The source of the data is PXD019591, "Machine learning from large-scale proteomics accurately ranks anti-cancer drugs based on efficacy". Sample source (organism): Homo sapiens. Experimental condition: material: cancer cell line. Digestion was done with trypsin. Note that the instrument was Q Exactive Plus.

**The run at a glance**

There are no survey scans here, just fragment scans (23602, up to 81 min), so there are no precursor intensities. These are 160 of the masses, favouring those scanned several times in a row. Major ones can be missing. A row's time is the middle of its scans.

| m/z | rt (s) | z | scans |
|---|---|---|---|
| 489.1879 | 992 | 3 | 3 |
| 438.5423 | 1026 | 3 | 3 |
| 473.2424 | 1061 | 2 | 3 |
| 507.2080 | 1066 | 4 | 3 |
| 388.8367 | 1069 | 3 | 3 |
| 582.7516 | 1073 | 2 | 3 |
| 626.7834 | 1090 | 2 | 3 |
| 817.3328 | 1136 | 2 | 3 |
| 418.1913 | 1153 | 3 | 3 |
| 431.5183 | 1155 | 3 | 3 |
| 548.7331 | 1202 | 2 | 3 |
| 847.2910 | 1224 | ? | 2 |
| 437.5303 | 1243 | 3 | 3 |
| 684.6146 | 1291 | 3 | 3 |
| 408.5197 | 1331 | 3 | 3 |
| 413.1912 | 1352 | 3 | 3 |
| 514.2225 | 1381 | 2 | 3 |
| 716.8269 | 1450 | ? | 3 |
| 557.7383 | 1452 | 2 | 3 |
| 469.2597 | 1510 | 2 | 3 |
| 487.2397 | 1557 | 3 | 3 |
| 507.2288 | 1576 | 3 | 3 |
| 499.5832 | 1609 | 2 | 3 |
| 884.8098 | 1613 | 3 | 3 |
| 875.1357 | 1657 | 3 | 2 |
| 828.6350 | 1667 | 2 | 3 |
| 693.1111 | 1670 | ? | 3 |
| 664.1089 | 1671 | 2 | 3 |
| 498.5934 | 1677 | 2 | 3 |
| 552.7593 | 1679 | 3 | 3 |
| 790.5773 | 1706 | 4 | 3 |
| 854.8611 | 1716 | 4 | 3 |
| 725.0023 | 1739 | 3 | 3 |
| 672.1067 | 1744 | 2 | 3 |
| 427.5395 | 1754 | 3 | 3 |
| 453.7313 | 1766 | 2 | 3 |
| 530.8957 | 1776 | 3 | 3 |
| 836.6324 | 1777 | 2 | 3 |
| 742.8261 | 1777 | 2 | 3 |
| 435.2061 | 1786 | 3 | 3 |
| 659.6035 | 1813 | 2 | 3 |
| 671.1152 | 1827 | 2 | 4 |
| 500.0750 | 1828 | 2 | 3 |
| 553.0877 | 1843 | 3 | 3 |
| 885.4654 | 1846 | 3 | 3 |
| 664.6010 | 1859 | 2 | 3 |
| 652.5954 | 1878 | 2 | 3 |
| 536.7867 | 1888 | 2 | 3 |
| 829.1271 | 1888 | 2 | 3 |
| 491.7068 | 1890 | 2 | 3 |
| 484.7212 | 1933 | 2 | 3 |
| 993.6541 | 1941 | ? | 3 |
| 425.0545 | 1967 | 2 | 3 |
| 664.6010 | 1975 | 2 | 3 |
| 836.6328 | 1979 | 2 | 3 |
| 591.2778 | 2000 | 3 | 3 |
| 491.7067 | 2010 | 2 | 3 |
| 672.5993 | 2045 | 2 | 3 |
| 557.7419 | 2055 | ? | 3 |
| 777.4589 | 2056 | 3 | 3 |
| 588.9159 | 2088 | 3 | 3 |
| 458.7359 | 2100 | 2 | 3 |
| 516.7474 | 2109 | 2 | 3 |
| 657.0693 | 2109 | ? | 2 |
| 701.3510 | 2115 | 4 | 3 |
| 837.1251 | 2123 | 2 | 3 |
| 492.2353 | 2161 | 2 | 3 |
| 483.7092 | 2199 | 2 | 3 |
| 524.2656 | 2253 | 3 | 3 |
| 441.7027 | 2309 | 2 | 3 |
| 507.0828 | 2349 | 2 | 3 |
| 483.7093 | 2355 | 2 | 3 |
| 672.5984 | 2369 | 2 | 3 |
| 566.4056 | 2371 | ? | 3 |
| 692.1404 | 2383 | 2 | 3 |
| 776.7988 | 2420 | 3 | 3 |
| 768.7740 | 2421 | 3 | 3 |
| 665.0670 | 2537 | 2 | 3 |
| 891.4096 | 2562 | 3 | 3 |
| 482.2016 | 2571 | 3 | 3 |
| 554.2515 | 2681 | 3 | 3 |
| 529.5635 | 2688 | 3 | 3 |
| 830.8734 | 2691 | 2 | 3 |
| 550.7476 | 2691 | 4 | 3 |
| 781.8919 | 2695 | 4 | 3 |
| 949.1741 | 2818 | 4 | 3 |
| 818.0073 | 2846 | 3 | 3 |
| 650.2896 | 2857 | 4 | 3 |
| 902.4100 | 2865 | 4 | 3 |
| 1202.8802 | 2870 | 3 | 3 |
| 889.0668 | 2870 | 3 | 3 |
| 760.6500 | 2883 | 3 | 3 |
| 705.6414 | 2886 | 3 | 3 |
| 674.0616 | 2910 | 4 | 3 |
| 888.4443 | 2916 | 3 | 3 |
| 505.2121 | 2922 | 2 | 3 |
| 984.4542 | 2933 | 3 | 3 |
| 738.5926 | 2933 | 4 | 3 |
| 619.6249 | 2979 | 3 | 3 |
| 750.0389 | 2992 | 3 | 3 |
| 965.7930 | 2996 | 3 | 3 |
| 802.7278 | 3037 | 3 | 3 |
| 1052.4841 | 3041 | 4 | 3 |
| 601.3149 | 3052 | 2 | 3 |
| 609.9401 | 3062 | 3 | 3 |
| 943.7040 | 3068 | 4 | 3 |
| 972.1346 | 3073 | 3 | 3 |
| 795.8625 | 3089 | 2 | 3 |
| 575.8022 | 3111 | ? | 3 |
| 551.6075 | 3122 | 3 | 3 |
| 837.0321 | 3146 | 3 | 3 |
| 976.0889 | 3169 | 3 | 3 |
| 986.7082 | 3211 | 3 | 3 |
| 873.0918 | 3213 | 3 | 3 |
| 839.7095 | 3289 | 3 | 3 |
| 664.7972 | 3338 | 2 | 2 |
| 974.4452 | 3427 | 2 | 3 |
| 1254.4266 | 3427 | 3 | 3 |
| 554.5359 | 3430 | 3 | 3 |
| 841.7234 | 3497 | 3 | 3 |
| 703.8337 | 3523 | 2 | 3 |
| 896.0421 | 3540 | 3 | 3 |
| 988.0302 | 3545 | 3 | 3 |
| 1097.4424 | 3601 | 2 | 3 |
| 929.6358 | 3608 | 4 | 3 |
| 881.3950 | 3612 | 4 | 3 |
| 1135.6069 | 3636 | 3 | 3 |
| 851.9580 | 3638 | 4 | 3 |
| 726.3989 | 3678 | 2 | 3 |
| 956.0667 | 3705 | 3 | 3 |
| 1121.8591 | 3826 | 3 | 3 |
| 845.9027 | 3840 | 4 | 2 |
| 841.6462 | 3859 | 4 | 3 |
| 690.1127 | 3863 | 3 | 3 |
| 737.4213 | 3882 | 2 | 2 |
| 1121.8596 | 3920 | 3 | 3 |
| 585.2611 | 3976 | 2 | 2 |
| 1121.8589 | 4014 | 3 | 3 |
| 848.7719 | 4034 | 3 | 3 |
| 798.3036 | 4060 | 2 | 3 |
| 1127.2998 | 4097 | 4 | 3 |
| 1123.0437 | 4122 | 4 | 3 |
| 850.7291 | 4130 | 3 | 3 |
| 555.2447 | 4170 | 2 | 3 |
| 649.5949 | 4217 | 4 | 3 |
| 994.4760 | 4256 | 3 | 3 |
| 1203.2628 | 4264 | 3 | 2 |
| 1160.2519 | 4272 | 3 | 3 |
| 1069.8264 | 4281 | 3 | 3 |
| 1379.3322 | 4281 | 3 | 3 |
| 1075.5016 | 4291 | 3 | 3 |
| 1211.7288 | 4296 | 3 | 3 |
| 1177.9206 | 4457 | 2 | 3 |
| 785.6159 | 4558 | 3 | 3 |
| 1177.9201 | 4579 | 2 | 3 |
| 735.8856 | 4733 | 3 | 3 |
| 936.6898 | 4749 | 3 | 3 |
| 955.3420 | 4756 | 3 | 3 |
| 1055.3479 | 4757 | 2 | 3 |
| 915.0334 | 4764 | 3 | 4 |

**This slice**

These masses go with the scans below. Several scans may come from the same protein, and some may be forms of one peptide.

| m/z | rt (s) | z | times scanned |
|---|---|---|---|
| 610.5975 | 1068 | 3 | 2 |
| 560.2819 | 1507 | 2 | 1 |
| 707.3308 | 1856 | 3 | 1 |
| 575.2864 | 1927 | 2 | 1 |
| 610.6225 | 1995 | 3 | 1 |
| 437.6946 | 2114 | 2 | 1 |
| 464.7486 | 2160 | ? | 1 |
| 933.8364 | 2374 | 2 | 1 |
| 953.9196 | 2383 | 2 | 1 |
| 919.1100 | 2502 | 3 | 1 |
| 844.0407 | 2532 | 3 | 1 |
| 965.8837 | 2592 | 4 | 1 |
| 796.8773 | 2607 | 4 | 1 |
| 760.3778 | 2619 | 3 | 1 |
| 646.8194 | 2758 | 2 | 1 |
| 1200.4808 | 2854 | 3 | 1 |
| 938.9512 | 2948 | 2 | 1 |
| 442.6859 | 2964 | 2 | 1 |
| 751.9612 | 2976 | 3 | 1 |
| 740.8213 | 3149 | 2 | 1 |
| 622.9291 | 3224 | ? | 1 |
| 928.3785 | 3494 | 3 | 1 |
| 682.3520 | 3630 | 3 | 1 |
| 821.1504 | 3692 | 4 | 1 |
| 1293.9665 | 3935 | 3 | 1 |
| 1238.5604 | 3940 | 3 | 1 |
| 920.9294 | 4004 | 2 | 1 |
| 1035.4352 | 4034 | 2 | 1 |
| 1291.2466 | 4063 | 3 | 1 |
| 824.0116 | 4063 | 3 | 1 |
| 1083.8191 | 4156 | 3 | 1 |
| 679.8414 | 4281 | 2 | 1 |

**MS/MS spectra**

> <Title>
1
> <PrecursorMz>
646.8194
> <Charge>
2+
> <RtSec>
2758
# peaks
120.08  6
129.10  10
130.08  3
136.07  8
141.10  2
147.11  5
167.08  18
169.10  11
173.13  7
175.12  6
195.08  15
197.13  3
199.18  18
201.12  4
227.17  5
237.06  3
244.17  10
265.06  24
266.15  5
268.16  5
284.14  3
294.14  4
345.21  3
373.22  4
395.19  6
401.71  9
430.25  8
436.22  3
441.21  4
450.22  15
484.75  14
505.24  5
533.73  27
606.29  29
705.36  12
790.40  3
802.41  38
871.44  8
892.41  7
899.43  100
Fragment annotation:
  147.11 y1
  244.17 y2
  345.21 y3
  505.24 y4
  606.29 y5
  705.36 y6
  802.41 y7
  401.71 y7++
  533.73 y9++
  227.17 b2
  129.10 y1-H2O
  871.44 y8-H3PO4
  436.22 y8-H3PO4++
  484.75 y9-H3PO4++
  199.18 a2
Best candidate: LLPS[Phospho]PVTC[Carbamidomethyl]TPK
P(correct): 99%

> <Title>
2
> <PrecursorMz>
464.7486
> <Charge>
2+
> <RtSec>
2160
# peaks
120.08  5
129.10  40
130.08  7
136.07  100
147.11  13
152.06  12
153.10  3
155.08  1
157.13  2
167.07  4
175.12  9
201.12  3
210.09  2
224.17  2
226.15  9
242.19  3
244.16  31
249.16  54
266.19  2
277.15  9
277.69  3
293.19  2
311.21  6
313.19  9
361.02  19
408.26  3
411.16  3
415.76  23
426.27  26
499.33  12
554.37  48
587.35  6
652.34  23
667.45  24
Fragment annotation:
  147.11 y1
  244.16 y2
  411.16 y3
  652.34 y5
  277.15 b2
  129.10 y1-H2O
  130.08 y1-NH3
  226.15 y2-H2O
  313.19 y3-H3PO4
  426.27 y4-H3PO4
  554.37 y5-H3PO4
  277.69 y5-H3PO4++
  667.45 y6-H3PO4
  587.35 b5-H3PO4
  249.16 a2
  415.76 precursor-H3PO4++
  242.19 int. LK
  136.07 imm(Y)
Best candidate: YLKLS[Phospho]PK
P(correct): 99%

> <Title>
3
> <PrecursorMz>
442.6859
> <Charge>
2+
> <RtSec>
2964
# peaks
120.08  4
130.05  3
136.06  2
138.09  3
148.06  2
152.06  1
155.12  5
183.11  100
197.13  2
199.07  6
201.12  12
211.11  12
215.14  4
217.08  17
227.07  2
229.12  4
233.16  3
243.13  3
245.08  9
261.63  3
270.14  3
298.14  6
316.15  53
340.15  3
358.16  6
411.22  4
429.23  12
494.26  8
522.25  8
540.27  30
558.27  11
Fragment annotation:
  148.06 y1
  229.12 b2
  358.16 b3
  130.05 y1-H2O
  217.08 y2-H3PO4
  316.15 y3-H3PO4
  429.23 y4-H3PO4
  558.27 y5-H3PO4
  211.11 b2-H2O
  340.15 b3-H2O
  201.12 a2
Best candidate: EVELVS[Phospho]E
P(correct): 99%

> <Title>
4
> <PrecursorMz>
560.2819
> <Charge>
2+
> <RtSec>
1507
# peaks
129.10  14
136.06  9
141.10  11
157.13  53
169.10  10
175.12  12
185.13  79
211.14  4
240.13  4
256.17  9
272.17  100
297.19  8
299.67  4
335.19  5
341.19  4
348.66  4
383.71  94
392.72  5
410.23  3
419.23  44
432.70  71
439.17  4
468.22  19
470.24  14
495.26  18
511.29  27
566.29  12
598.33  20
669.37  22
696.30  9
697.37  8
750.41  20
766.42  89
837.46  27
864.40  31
Fragment annotation:
  175.12 y1
  272.17 y2
  439.17 y3
  696.30 y5
  348.66 y5++
  864.40 y7
  432.70 y7++
  468.22 y8++
  185.13 b2
  256.17 b3
  341.19 y3-H3PO4
  470.24 y4-H3PO4
  598.33 y5-H3PO4
  299.67 y5-H3PO4++
  669.37 y6-H3PO4
  335.19 y6-H3PO4++
  766.42 y7-H3PO4
  383.71 y7-H3PO4++
  837.46 y8-H3PO4
  419.23 y8-H3PO4++
  750.41 b8-H3PO4
  157.13 a2
  511.29 precursor-H3PO4++
  141.10 int. AP-CO
  169.10 int. AP
  240.13 int. APA
  297.19 int. PAK
Best candidate: ALAPAKES[Phospho]PR
P(correct): 99%

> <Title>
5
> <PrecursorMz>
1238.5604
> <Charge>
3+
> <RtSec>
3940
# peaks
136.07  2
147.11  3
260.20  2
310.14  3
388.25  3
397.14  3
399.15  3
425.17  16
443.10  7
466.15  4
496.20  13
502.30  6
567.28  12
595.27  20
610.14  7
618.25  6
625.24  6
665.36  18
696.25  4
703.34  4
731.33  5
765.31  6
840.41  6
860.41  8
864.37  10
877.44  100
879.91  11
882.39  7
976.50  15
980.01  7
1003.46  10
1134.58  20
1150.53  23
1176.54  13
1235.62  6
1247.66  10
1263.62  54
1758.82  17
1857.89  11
Fragment annotation:
  147.11 y1
  260.20 y2
  388.25 y3
  502.30 y4
  665.36 y5
  877.44 y7
  976.50 y8
  1134.58 y10
  1247.66 y11
  703.34 b7
  840.41 b8
  1003.46 b9
  1150.53 b10
  1263.62 b11
  1758.82 b16
  879.91 b16++
  1857.89 b17
  860.41 y7-NH3
  1235.62 a11
  310.14 int. PPD
  399.15 int. PDDA
  425.17 int. PPDD
  496.20 int. PPDDA
  595.27 int. PPDDAV
  610.14 int. PS[Phospho]DDD
  618.25 int. PDYNQ
  731.33 int. PDYNQL
Best candidate: GTNVMVTHYFLPPDDAVPS[Phospho]DDDLGTVPDYNQLK
P(correct): 99%

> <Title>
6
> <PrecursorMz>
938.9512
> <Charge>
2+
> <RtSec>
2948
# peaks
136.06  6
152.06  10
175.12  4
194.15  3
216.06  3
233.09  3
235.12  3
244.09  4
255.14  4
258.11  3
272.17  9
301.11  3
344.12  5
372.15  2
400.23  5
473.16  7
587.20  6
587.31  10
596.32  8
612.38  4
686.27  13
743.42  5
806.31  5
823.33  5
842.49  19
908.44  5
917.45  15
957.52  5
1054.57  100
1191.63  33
Fragment annotation:
  175.12 y1
  272.17 y2
  400.23 y3
  612.38 y5
  743.42 y6
  842.49 y7
  957.52 y8
  1054.57 y9
  1191.63 y10
  596.32 y10++
  216.06 b2
  344.12 b3
  473.16 b4
  587.20 b5
  686.27 b6
  823.33 b7
  255.14 y2-NH3
  587.31 y10-H2O++
  806.31 b7-NH3
  235.12 int. HP
  244.09 int. DQ
  258.11 int. QE
  372.15 int. QEN
Best candidate: [Carbamyl]-GDQENVHPDVMLVQPR
P(correct): 90%

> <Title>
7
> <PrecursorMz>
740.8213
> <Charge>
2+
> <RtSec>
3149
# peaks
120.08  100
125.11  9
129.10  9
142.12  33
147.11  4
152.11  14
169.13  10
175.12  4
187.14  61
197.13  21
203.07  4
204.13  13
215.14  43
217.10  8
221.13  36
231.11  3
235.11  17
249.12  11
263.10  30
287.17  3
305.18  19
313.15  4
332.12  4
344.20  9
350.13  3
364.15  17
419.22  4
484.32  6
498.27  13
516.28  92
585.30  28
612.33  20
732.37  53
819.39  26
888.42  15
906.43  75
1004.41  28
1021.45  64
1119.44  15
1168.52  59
Fragment annotation:
  147.11 y1
  204.13 y2
  305.18 y3
  419.22 y4
  516.28 y5
  1004.41 y9
  1119.44 y10
  215.14 b2
  129.10 y1-H2O
  287.17 y3-H2O
  498.27 y5-H2O
  585.30 y6-H3PO4
  732.37 y7-H3PO4
  819.39 y8-H3PO4
  906.43 y9-H3PO4
  1021.45 y10-H3PO4
  1168.52 y11-H3PO4
  197.13 b2-H2O
  344.20 b3-H2O
  187.14 a2
  203.07 int. DS
  217.10 int. SF-H2O
  221.13 int. TF-CO
  231.11 int. TF-H2O
  235.11 int. SF
  249.12 int. TF
  263.10 int. FD
  313.15 int. PNT
  332.12 int. FDS-H2O
  350.13 int. FDS
  364.15 int. TFD
  120.08 imm(F)
Best candidate: LTFDSSFS[Phospho]PNTGK
P(correct): 99%

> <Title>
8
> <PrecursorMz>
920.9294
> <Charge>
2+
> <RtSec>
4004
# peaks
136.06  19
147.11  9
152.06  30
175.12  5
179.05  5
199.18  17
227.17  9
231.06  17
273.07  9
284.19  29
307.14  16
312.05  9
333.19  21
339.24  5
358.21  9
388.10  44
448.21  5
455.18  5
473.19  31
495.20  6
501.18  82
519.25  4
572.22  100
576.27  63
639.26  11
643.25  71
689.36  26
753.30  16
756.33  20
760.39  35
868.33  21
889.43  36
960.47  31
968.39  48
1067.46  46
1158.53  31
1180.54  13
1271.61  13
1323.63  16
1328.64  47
Fragment annotation:
  175.12 y1
  333.19 y3
  448.21 y4
  519.25 y5
  576.27 y6
  689.36 y7
  760.39 y8
  889.43 y9
  960.47 y10
  227.17 b2
  284.19 b3
  1158.53 y12-H3PO4
  1271.61 y13-H3PO4
  1328.64 y14-H3PO4
  199.18 a2
Best candidate: LLGMGLS[Phospho]EAEAIGADSAR
P(correct): 99%

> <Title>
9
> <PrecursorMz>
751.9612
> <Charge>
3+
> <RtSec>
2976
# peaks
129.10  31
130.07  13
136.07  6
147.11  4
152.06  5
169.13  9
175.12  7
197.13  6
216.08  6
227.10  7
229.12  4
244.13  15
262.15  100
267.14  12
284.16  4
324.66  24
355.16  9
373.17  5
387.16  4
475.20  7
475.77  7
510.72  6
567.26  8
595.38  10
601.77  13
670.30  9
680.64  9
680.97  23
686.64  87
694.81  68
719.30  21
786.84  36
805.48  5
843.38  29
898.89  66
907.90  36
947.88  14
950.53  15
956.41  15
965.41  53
Fragment annotation:
  175.12 y1
  262.15 y2
  267.14 y4++
  324.66 y5++
  475.20 y8++
  510.72 y9++
  567.26 y10++
  373.17 b3
  601.77 y11-H3PO4++
  694.81 y12-H3PO4++
  227.10 b2-NH3
  355.16 b3-H2O
  670.30 b6-H3PO4
  947.88 b16-H3PO4++
  719.30 precursor-H3PO4+++
  387.16 int. DDR
Best candidate: KDELS[Phospho]DWS[Phospho]LAGEDDRDSR
P(correct): 99%

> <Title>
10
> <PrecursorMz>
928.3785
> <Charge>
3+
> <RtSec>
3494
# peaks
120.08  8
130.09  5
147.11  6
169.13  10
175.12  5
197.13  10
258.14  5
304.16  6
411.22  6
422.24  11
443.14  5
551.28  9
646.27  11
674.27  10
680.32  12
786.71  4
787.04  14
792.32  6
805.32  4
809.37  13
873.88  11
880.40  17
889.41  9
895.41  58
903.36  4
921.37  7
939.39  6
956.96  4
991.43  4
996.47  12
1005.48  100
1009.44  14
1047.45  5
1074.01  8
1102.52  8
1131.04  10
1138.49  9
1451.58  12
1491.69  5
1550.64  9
Fragment annotation:
  147.11 y1
  422.24 y3
  551.28 y4
  680.32 y5
  809.37 y6
  880.40 y7
  1009.44 y8
  1138.49 y9
  792.32 b7
  939.39 b8
  130.09 y1-NH3
  258.14 y2-NH3
  991.43 y8-H2O
  1451.58 y12-H3PO4
  1550.64 y13-H3PO4
  873.88 y15-H3PO4++
  921.37 b8-H2O
  411.22 int. PVVD
  120.08 imm(F)
Best candidate: TTQSMQDFPVVDS[Phospho]EEEAEEEFQK
P(correct): 99%

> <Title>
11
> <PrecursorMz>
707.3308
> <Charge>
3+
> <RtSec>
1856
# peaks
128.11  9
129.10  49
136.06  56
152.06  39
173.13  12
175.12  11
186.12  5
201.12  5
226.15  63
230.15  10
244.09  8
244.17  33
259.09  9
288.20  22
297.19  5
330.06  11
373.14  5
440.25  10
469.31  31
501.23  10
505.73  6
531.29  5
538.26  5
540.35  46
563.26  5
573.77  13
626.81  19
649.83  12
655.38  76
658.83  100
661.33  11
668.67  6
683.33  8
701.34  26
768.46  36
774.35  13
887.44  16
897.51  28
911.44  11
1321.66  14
Fragment annotation:
  244.17 y2
  469.31 y4
  540.35 y5
  655.38 y6
  768.46 y7
  897.51 y8
  201.12 b2
  701.34 b6
  129.10 y1-H2O
  226.15 y2-H2O
  440.25 y8-H2O++
  1321.66 y12-H3PO4
  661.33 y12-H3PO4++
  911.44 y16-H3PO4++
  683.33 b6-H2O
  563.26 b10-H3PO4++
  173.13 a2
  230.15 int. TK
  244.09 int. NE
  259.09 int. EE
  297.19 int. APK
  373.14 int. NEE
  501.23 int. KNEE
Best candidate: VTKNEEPS[Phospho]EEEIDAPKPK
P(correct): 90%

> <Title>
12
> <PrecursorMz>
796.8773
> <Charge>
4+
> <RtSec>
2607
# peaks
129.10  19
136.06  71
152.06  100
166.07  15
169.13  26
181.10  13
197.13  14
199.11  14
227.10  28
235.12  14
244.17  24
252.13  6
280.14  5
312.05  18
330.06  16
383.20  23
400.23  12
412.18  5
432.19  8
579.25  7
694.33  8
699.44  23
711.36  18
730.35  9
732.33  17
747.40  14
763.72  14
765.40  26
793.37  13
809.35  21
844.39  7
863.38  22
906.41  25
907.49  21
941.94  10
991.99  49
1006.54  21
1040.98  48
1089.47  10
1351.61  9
Fragment annotation:
  244.17 y2
  1351.61 y12
  793.37 y14++
  941.94 y17++
  1040.98 y19++
  694.33 y19+++
  809.35 b7
  906.41 b8
  129.10 y1-H2O
  732.33 y6-NH3
  991.99 y19-H3PO4++
  711.36 b7-H3PO4
  907.49 b9-H3PO4
  1006.54 b10-H3PO4
Best candidate: SSVKT[Phospho]PEPVVPTAPEPHPTTSTDQPVT[Phospho]PK
P(correct): 50%
Close rivals: S[Phospho]SVKTPEPVVPTAPEPHPTTSTDQPVT[Phospho]PK [20%]; SS[Phospho]VKTPEPVVPTAPEPHPTTSTDQPVT[Phospho]PK [15%]
The doubt is over which residue is modified.

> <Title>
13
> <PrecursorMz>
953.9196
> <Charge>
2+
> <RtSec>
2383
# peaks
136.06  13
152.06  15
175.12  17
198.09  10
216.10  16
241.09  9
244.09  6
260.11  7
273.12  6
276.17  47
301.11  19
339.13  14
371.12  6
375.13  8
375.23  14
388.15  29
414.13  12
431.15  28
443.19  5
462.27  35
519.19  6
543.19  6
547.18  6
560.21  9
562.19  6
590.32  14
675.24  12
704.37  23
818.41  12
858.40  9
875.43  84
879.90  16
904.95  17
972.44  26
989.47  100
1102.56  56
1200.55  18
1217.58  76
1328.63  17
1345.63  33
Fragment annotation: no ion series assigned
Best candidate: not identified

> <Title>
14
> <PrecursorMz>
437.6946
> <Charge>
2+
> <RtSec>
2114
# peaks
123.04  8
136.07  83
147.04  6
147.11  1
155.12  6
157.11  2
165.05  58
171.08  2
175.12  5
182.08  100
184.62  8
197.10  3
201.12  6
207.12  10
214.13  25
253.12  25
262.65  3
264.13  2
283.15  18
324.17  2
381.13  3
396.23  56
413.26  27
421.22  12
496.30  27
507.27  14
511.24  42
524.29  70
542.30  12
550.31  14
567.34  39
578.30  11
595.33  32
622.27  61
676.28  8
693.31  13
Fragment annotation:
  182.08 y1
  253.12 y2
  214.13 b2
  381.13 b3
  622.27 b5
  693.31 b6
  197.10 b2-NH3
  283.15 b3-H3PO4
  396.23 b4-H3PO4
  524.29 b5-H3PO4
  262.65 b5-H3PO4++
  595.33 b6-H3PO4
  676.28 b6-NH3
  136.07 imm(Y)
Best candidate: RGS[Phospho]LQAY
P(correct): 99%

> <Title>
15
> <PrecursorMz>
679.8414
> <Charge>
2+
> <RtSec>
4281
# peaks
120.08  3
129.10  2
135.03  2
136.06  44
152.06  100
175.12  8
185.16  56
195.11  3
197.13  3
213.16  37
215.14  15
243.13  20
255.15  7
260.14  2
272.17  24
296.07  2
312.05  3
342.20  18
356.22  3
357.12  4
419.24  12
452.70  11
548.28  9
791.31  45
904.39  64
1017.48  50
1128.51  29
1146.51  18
Fragment annotation:
  175.12 y1
  272.17 y2
  419.24 y3
  548.28 y4
  791.31 y5
  904.39 y6
  452.70 y6++
  1017.48 y7
  1146.51 y8
  213.16 b2
  342.20 b3
  255.15 y2-NH3
  1128.51 y8-H2O
  185.16 a2
  215.14 int. LE-CO
  243.13 int. LE
  356.22 int. LEI
  357.12 int. LY[Phospho]
  120.08 imm(F)
Best candidate: VLEILY[Phospho]EFPR
P(correct): 99%

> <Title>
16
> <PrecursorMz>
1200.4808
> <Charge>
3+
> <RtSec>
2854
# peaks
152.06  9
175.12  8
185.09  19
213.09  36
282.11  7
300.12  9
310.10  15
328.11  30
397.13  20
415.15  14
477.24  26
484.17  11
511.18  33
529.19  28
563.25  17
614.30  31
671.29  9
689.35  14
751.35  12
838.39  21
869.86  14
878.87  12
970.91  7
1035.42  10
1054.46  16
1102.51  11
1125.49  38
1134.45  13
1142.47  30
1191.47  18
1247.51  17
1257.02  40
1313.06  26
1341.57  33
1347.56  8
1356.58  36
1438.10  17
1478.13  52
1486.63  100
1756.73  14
Fragment annotation:
  175.12 y1
  477.24 y4
  614.30 y5
  751.35 y6
  838.39 y7
  1054.46 y9
  1125.49 y10
  563.25 y10++
  1341.57 y12
  671.29 y12++
  1756.73 y16
  878.87 y16++
  213.09 b2
  328.11 b3
  415.15 b4
  529.19 b5
  869.86 y16-H2O++
  970.91 y18-H3PO4++
  1035.42 y19-H3PO4++
  1257.02 y23-H3PO4++
  310.10 b3-H2O
  397.13 b4-H2O
  511.18 b5-H2O
  185.09 a2
  300.12 a3
  689.35 int. PYSLLD
Best candidate: DPDSNPYSLLDNTES[Phospho]DQTADTDASESHHSTNR
P(correct): 85%
Close rivals: DPDSNPYSLLDNTESDQT[Phospho]ADTDASESHHSTNR [10%]
The doubt is over which residue is modified.

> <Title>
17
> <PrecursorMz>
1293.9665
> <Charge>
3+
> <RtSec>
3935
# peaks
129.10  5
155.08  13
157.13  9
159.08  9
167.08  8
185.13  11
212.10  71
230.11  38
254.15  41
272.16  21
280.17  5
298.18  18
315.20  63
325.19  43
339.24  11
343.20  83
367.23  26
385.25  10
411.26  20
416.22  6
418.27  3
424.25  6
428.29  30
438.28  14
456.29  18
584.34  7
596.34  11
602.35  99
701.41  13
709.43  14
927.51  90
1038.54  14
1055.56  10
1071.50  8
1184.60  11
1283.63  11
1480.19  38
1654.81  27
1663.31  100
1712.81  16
Fragment annotation:
  418.27 y4
  602.35 y6
  701.41 y7
  927.51 y9
  1055.56 y10
  1071.50 y18++
  1712.81 y31++
  159.08 b2
  230.11 b3
  343.20 b4
  456.29 b5
  709.43 b8
  129.10 y1-H2O
  584.34 y6-H2O
  1038.54 y10-NH3
  212.10 b3-H2O
  325.19 b4-H2O
  438.28 b5-H2O
  315.20 a4
  428.29 a5
  155.08 int. PG
  157.13 int. AI-CO
  185.13 int. AI
  254.15 int. PGV
  272.16 int. SAI
  367.23 int. LPGV
  385.25 int. SAIL
  424.25 int. PGVLG
Best candidate: ASAILPGVLGSETLSNEVFQES[Phospho]EEEKQPEVPSSLAK
P(correct): 40%
Close rivals: ASAILPGVLGSETLS[Phospho]NEVFQESEEEKQPEVPSSLAK [20%]; ASAILPGVLGS[Phospho]ETLSNEVFQESEEEKQPEVPSSLAK [20%]; ASAILPGVLGSET[Phospho]LSNEVFQESEEEKQPEVPSSLAK [10%]
The doubt is over which residue is modified.

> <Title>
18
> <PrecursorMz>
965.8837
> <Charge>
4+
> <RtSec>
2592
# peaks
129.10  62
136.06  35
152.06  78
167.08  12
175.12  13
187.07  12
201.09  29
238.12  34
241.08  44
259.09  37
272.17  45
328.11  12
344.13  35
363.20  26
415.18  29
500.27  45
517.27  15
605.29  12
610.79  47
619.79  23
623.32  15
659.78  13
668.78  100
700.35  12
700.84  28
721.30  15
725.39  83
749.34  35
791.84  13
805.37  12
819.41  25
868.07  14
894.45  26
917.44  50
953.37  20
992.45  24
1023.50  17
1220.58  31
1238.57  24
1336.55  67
Fragment annotation:
  725.39 y7
  363.20 y7++
  1336.55 y12
  668.78 y12++
  500.27 b4
  992.45 b8
  129.10 y1-H2O
  1238.57 y12-H3PO4
  619.79 y12-H3PO4++
  659.78 y12-H2O++
  953.37 y17-H2O++
  894.45 b8-H3PO4
  1023.50 b9-H3PO4
  605.29 b11-H3PO4++
  791.84 b14-H3PO4++
  344.13 int. PMD
Best candidate: IKEEPVS[Phospho]EEGEEDEEQEAEEEPMDTS[Phospho]PSGLHSK
P(correct): 50%
Close rivals: IKEEPVS[Phospho]EEGEEDEEQEAEEEPMDT[Phospho]SPSGLHSK [10%]
The doubt is over which residue is modified.

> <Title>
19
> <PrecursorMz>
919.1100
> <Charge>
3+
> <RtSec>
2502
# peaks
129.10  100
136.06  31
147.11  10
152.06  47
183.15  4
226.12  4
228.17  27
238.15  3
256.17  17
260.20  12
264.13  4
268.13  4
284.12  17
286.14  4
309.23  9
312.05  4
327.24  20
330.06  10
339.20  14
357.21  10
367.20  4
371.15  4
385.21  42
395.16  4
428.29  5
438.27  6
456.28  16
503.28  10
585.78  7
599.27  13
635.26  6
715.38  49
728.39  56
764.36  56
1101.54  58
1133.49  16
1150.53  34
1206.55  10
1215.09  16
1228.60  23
Fragment annotation:
  147.11 y1
  260.20 y2
  503.28 y4
  728.39 y6
  1133.49 y9
  764.36 y13++
  1150.53 y21++
  228.17 b2
  327.24 b3
  456.28 b4
  1228.60 b12
  129.10 y1-H2O
  715.38 y13-H3PO4++
  1101.54 y21-H3PO4++
  309.23 b3-H2O
  438.27 b4-H2O
  428.29 a4
  226.12 int. PQ
  284.12 int. PAD
  339.20 int. KVE-H2O
  357.21 int. KVE
  371.15 int. PADS
  599.27 int. PADSVE
Best candidate: VKVEPADSVESSPPSITHS[Phospho]PQNELK
P(correct): 80%
Close rivals: VKVEPADSVESSPPSIT[Phospho]HSPQNELK [10%]
The doubt is over which residue is modified.

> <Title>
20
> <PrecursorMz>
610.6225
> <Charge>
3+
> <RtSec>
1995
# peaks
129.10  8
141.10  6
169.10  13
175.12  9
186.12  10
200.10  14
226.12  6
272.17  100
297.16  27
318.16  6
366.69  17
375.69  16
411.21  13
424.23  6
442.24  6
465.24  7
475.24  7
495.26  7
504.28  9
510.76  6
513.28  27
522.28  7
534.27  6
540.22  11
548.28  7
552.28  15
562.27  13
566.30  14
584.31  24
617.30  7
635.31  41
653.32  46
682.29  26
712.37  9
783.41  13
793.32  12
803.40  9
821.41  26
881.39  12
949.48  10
Fragment annotation:
  175.12 y1
  272.17 y2
  540.22 y4
  682.29 y6
  881.39 y8
  552.28 b7
  653.32 b8
  821.41 b10
  949.48 b11
  442.24 y4-H3PO4
  513.28 y5-H3PO4
  584.31 y6-H3PO4
  712.37 y7-H3PO4
  793.32 y7-NH3
  783.41 y8-H3PO4
  534.27 b7-H2O
  635.31 b8-H2O
  803.40 b10-H2O
  141.10 int. PA-CO
  169.10 int. PA
  200.10 int. AQ
  226.12 int. PAG
  297.16 int. PAQ
  465.24 int. PAGPAA
Best candidate: SPAGPAATPAQAQAAST[Phospho]PR
P(correct): 70%
Close rivals: SPAGPAATPAQAQAAS[Phospho]TPR [20%]
The doubt is over which residue is modified.

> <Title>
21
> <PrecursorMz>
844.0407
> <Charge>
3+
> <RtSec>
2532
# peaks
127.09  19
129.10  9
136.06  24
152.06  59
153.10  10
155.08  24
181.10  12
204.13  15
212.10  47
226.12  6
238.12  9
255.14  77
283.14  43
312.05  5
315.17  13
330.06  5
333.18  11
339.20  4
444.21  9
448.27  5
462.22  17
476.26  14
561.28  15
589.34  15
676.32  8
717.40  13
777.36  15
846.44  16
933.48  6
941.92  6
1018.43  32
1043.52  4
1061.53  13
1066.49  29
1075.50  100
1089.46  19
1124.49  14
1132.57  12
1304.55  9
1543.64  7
Fragment annotation:
  204.13 y2
  333.18 y3
  462.22 y4
  561.28 y5
  676.32 y6
  777.36 y7
  1124.49 y21++
  155.08 b2
  212.10 b3
  283.14 b4
  129.10 y1-H2O
  315.17 y3-H2O
  444.21 y4-H2O
  1018.43 y10-H3PO4
  1089.46 y11-H3PO4
  1304.55 y13-H3PO4
  941.92 y18-H3PO4++
  1075.50 y21-H3PO4++
  127.09 a2
  255.14 a4
  226.12 int. PGA
  339.20 int. APGL
  476.26 int. PGLAH
  589.34 int. PGLAHL
Best candidate: GPGAPGLAHLQESQAGS[Phospho]DTDVEEGK
P(correct): 98%

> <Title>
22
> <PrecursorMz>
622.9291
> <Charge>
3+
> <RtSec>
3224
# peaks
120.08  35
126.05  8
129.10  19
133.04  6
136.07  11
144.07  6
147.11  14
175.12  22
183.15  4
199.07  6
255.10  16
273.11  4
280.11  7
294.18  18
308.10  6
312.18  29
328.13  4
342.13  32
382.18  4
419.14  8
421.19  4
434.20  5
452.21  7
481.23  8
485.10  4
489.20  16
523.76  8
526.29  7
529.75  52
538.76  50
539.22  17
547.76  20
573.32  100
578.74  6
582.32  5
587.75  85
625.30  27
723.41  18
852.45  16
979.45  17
Fragment annotation:
  175.12 y1
  312.18 y2
  625.30 y5
  539.22 y9++
  587.75 y10++
  144.07 b1
  273.11 b2
  979.45 y9-H3PO4
  538.76 y10-H3PO4++
  578.74 y10-H2O++
  255.10 b2-H2O
  280.11 int. C[Carbamidomethyl]F-CO
  308.10 int. C[Carbamidomethyl]F
  120.08 imm(F)
  133.04 imm(C(cam))
Best candidate: [Acetyl]-TEC[Carbamidomethyl]FLPPTSS[Phospho]PSEHR
P(correct): 75%
Close rivals: [Acetyl]-TEC[Carbamidomethyl]FLPPTS[Phospho]SPSEHR [15%]; [Acetyl]-TEC[Carbamidomethyl]FLPPT[Phospho]SSPSEHR [5%]
The doubt is over which residue is modified.

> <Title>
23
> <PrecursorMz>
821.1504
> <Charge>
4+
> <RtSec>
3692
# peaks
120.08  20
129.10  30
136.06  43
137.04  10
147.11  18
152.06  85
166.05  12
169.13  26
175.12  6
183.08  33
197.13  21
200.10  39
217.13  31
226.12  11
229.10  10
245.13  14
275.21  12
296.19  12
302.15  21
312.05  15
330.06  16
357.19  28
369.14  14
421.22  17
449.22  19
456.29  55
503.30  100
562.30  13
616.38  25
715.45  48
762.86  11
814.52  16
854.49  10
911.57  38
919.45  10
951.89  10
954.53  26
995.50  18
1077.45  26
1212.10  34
Fragment annotation:
  147.11 y1
  275.21 y2
  503.30 y4
  616.38 y5
  715.45 y6
  814.52 y7
  911.57 y8
  456.29 y8++
  854.49 y15++
  954.53 y17++
  200.10 b2
  129.10 y1-H2O
  1212.10 y22-H3PO4++
  183.08 b2-NH3
  169.13 int. PV-CO
  197.13 int. PV
  217.13 int. PF-CO
  226.12 int. QP
  245.13 int. PF
  296.19 int. PVV
  302.15 int. PFG
  357.19 int. PMK
  449.22 int. PFGF
  562.30 int. PFGFI
  120.08 imm(F)
Best candidate: AQPFGFIDS[Phospho]DTDAEEERIPATPVVIPMKK
P(correct): 65%
Close rivals: AQPFGFIDSDT[Phospho]DAEEERIPATPVVIPMKK [25%]
The doubt is over which residue is modified.

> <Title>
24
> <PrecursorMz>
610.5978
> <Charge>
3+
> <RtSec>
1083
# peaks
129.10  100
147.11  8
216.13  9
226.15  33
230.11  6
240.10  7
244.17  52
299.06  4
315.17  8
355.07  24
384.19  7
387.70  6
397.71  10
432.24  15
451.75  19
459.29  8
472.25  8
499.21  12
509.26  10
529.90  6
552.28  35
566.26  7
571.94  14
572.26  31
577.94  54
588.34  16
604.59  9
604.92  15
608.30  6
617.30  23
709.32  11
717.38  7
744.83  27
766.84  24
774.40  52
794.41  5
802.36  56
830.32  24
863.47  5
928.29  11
Fragment annotation:
  147.11 y1
  244.17 y2
  459.29 y4
  588.34 y5
  717.38 y6
  774.40 y7
  387.70 y7++
  451.75 y8++
  509.26 y9++
  617.30 y11++
  315.17 b3
  928.29 b8
  129.10 y1-H2O
  608.30 y11-H2O++
  709.32 y13-H3PO4++
  766.84 y14-H3PO4++
  802.36 y15-H3PO4++
  384.19 b4-H3PO4
  499.21 b5-H3PO4
  830.32 b8-H3PO4
  744.83 b14-H3PO4++
  577.94 precursor-H3PO4+++
  604.59 precursor-H2O+++
  604.92 precursor-NH3+++
  216.13 int. SK
Best candidate: KADS[Phospho]DSEDKGEESKPK
P(correct): 90%
Close rivals: KADSDS[Phospho]EDKGEESKPK [10%]
The doubt is over which residue is modified.

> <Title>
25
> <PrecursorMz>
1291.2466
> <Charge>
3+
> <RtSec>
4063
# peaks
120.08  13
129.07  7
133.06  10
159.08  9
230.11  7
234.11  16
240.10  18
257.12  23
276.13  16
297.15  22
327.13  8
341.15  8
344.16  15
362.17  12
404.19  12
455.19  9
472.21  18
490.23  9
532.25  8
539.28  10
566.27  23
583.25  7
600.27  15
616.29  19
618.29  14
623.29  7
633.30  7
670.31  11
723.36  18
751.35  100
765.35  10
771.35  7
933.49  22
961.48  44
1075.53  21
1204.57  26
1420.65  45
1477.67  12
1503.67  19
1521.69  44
Fragment annotation: no ion series assigned
Best candidate: no peptide assigned

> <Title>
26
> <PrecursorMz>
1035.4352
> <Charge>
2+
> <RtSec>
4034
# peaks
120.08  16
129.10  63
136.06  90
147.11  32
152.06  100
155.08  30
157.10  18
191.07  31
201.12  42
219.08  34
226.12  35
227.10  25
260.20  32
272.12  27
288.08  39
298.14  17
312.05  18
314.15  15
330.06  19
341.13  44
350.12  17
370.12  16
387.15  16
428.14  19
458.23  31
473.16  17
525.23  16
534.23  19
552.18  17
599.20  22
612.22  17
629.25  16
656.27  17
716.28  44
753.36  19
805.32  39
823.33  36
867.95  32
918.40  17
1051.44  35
Fragment annotation:
  191.07 y2
  201.12 b2
  823.33 b8
  1051.44 b10
  298.14 b3-H2O
  805.32 b8-H2O
  918.40 b9-H2O
Best candidate: LSDSMMSALDLSGNADDGVGD
P(correct): 90%

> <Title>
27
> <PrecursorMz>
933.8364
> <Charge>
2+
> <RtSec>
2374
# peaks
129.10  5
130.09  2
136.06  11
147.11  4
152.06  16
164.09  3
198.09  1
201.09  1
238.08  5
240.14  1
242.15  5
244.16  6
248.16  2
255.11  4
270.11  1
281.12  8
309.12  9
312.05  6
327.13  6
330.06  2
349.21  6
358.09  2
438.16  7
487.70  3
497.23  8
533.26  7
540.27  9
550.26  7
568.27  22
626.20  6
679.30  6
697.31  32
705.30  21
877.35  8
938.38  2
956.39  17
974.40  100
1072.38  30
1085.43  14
Fragment annotation:
  147.11 y1
  248.16 y2
  349.21 y3
  1072.38 y10
  242.15 b3
  129.10 y1-H2O
  130.09 y1-NH3
  533.26 y5-H3PO4
  705.30 y7-H3PO4
  877.35 y9-H3PO4
  974.40 y10-H3PO4
  487.70 y10-H3PO4++
  497.23 b6-H3PO4
  568.27 b7-H3PO4
  697.31 b8-H3PO4
  201.09 int. AE
  270.11 int. PGD
  327.13 int. PGDG
Best candidate: AGLES[Phospho]GAEPGDGDS[Phospho]DTTK
P(correct): 98%

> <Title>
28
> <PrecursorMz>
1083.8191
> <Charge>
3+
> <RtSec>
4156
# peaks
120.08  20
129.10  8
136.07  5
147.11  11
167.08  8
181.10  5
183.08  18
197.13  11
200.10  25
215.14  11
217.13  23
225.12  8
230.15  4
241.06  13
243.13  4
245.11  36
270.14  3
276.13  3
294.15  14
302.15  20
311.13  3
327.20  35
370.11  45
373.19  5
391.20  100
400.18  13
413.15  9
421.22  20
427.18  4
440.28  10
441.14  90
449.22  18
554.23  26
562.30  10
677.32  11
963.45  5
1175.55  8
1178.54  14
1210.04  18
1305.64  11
Fragment annotation:
  147.11 y1
  294.15 y2
  391.20 y3
  200.10 b2
  963.45 b9
  129.10 y1-H2O
  230.15 y2-CH4SO
  327.20 y3-CH4SO
  373.19 y3-H2O
  440.28 y4-CH4SO
  183.08 b2-NH3
  302.15 int. PFG
  449.22 int. PFGF
  562.30 int. PFGFI
  677.32 int. PFGFID
  120.08 imm(F)
Best candidate: AQPFGFIDSDT[Phospho]DAEEERIPAT[Phospho]PVVIPM[Oxidation]K
P(correct): 30%
Close rivals: AQPFGFIDS[Phospho]DTDAEEERIPAT[Phospho]PVVIPM[Oxidation]K [30%]
The doubt is over which residue is modified.

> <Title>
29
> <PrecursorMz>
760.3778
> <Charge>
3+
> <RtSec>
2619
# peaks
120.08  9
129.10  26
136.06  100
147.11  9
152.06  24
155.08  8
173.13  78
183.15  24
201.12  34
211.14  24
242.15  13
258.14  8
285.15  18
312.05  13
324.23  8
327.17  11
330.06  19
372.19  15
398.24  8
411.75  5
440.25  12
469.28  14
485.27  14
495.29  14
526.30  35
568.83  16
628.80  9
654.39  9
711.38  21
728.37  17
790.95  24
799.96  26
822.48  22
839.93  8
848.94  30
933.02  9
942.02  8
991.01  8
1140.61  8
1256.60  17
Fragment annotation:
  147.11 y1
  469.28 y4
  526.30 y5
  654.39 y6
  822.48 y8
  411.75 y8++
  201.12 b2
  258.14 b3
  372.19 b4
  485.27 b5
  129.10 y1-H2O
  1256.60 y12-H3PO4
  628.80 y12-H3PO4++
  728.37 y14-H3PO4++
  848.94 y16-H3PO4++
  991.01 y19-H3PO4++
  173.13 a2
  155.08 int. GP
  242.15 int. LQ
  285.15 int. LGN
  398.24 int. LGNI
Best candidate: SLGNILQAKPTS[Phospho]S[Phospho]PAKGPPQK
P(correct): 45%
Close rivals: SLGNILQAKPT[Phospho]SS[Phospho]PAKGPPQK [40%]; SLGNILQAKPT[Phospho]S[Phospho]SPAKGPPQK [10%]
The doubt is over which residue is modified.

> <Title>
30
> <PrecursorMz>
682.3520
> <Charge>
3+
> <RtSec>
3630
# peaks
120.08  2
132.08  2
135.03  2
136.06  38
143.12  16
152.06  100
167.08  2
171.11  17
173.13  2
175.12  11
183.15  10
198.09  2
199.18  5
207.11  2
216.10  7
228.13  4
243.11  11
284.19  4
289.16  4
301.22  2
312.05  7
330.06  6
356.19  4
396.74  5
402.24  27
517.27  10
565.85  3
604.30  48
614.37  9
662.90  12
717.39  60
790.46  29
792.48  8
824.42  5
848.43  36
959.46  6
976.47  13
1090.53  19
Fragment annotation:
  175.12 y1
  289.16 y2
  402.24 y3
  517.27 y4
  604.30 y5
  717.39 y6
  848.43 y7
  1090.53 y9
  171.11 b2
  284.19 b3
  959.46 y8-NH3
  824.42 b8-H2O
  143.12 a2
  198.09 int. NT-H2O
  216.10 int. NT
  228.13 int. IN
  243.11 int. QN
  356.19 int. LQN
Best candidate: AVLQNTSQINQMLSDLNR
P(correct): 99%

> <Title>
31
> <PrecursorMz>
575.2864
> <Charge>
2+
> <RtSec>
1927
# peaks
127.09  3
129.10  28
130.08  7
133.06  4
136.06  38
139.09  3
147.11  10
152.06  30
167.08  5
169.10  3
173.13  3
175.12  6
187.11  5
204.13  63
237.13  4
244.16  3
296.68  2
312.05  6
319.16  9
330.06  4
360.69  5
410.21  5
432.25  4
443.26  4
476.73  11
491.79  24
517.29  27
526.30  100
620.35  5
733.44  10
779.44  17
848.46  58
Fragment annotation: no ion series assigned
Best candidate: unassigned

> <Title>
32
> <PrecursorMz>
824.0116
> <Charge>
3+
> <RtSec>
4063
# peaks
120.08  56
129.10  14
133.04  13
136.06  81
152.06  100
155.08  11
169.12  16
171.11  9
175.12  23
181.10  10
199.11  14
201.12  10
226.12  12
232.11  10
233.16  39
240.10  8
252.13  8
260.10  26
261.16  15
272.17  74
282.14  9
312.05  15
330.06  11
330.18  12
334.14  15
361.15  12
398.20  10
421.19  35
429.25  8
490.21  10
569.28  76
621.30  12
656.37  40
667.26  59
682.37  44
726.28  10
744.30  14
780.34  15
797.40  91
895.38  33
Fragment annotation:
  175.12 y1
  272.17 y2
  667.26 y5
  334.14 y5++
  780.34 y6
  895.38 y7
  261.16 b2
  421.19 b3
  621.30 b5
  569.28 y5-H3PO4
  682.37 y6-H3PO4
  797.40 y7-H3PO4
  233.16 a2
  171.11 int. TP-CO
  181.10 int. TP-H2O
  199.11 int. TP
  201.12 int. VT
  232.11 int. C[Carbamidomethyl]V-CO
  260.10 int. C[Carbamidomethyl]V
  361.15 int. C[Carbamidomethyl]VT
  120.08 imm(F)
  133.04 imm(C(cam))
Best candidate: FIC[Carbamidomethyl]VTPTTC[Carbamidomethyl]S[Phospho]NTIDLPMS[Phospho]PR
P(correct): 35%
Close rivals: FIC[Carbamidomethyl]VTPTTC[Carbamidomethyl]SNT[Phospho]IDLPMS[Phospho]PR [30%]; FIC[Carbamidomethyl]VTPTT[Phospho]C[Carbamidomethyl]SNTIDLPMS[Phospho]PR [10%]; FIC[Carbamidomethyl]VTPT[Phospho]TC[Carbamidomethyl]SNTIDLPMS[Phospho]PR [10%]
The doubt is over which residue is modified.

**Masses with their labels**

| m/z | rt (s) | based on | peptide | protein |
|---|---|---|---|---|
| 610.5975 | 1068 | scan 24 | KADS[Phospho]DSEDKGEESKPK (site uncertain) | CBX1 |
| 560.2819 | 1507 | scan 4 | ALAPAKES[Phospho]PR | TCOF1 |
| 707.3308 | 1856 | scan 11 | VTKNEEPS[Phospho]EEEIDAPKPK | DDX21 |
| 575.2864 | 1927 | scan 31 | no label | - |
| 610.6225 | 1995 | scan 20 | SPAGPAATPAQAQAAST[Phospho]PR (site uncertain) | TCOF1 |
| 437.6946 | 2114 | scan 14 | RGS[Phospho]LQAY | NEDD4 (or a close relative) |
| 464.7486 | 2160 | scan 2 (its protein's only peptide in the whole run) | YLKLS[Phospho]PK | CLIC4 (rests on one peptide) |
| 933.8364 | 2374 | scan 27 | AGLES[Phospho]GAEPGDGDS[Phospho]DTTK | DKC1 |
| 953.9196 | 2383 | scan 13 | no label | - |
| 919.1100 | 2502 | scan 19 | VKVEPADSVESSPPSITHS[Phospho]PQNELK (site uncertain) | ZNF800 |
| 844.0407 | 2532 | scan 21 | GPGAPGLAHLQESQAGS[Phospho]DTDVEEGK | MDC1 |
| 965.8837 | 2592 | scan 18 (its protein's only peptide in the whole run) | IKEEPVS[Phospho]EEGEEDEEQEAEEEPMDTS[Phospho]PSGLHSK (uncertain) | POLR3E, if the peptide is right (rests on one peptide) |
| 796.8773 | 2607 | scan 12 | SSVKT[Phospho]PEPVVPTAPEPHPTTSTDQPVT[Phospho]PK (only a guess) | MDC1, if the peptide is right |
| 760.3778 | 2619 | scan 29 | SLGNILQAKPTS[Phospho]S[Phospho]PAKGPPQK (site uncertain) | TCOF1 |
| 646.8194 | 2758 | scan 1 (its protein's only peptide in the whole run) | LLPS[Phospho]PVTC[Carbamidomethyl]TPK | ZNF692 (rests on one peptide) |
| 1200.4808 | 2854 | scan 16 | DPDSNPYSLLDNTES[Phospho]DQTADTDASESHHSTNR (site uncertain) | FXR1 |
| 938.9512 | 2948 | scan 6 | [Carbamyl]-GDQENVHPDVMLVQPR | KPNB1 |
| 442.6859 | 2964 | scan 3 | EVELVS[Phospho]E | DKC1 |
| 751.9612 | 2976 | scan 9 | KDELS[Phospho]DWS[Phospho]LAGEDDRDSR | FXR1 |
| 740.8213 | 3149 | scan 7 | LTFDSSFS[Phospho]PNTGK | VDAC1 |
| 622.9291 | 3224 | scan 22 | [Acetyl]-TEC[Carbamidomethyl]FLPPTSS[Phospho]PSEHR (site uncertain) | RALBP1 |
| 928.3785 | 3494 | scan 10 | TTQSMQDFPVVDS[Phospho]EEEAEEEFQK | TFIP11 |
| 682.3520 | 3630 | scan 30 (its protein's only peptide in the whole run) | AVLQNTSQINQMLSDLNR | RFX2 (or a close relative) (rests on one peptide) |
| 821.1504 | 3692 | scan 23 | AQPFGFIDS[Phospho]DTDAEEERIPATPVVIPMKK (site uncertain) | MDC1 |
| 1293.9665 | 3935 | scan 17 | ASAILPGVLGSETLSNEVFQES[Phospho]EEEKQPEVPSSLAK (site uncertain) | NIBAN1 |
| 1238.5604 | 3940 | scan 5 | GTNVMVTHYFLPPDDAVPS[Phospho]DDDLGTVPDYNQLK | HCFC1 |
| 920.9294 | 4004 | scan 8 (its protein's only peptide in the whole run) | LLGMGLS[Phospho]EAEAIGADSAR | PIH1D1 (rests on one peptide) |
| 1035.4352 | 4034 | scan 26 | LSDSMMSALDLSGNADDGVGD | GNL3L |
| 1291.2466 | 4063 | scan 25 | no label | - |
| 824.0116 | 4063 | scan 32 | FIC[Carbamidomethyl]VTPTTC[Carbamidomethyl]S[Phospho]NTIDLPMS[Phospho]PR (site uncertain) | STAT3 |
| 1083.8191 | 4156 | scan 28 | AQPFGFIDSDT[Phospho]DAEEERIPAT[Phospho]PVVIPM[Oxidation]K (only a guess) | MDC1, if the peptide is right |
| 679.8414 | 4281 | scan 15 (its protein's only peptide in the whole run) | VLEILY[Phospho]EFPR | R3HCC1L (rests on one peptide) |

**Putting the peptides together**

- Scans 3 and 27: 2 peptides of H/ACA ribonucleoprotein complex subunit DKC1 (DKC1, O60832). These scans cover residues 481-498 and 508-514 of its 514 residues.
- Scans 4, 20 and 29: 3 peptides of Treacle protein (TCOF1, Q13428). These scans cover residues 571-591, 899-908 and 967-985 of its 1488 residues.
- Scans 9 and 16: 2 peptides of RNA-binding protein FXR1 (FXR1, P51114). These scans cover residues 416-433 and 471-502 of its 621 residues.
- Scans 21 and 23: 2 peptides of Mediator of DNA damage checkpoint protein 1 (MDC1, Q14676). These scans cover residues 321-349 and 360-384 of its 2089 residues. Scans 12 and 28 may belong here too.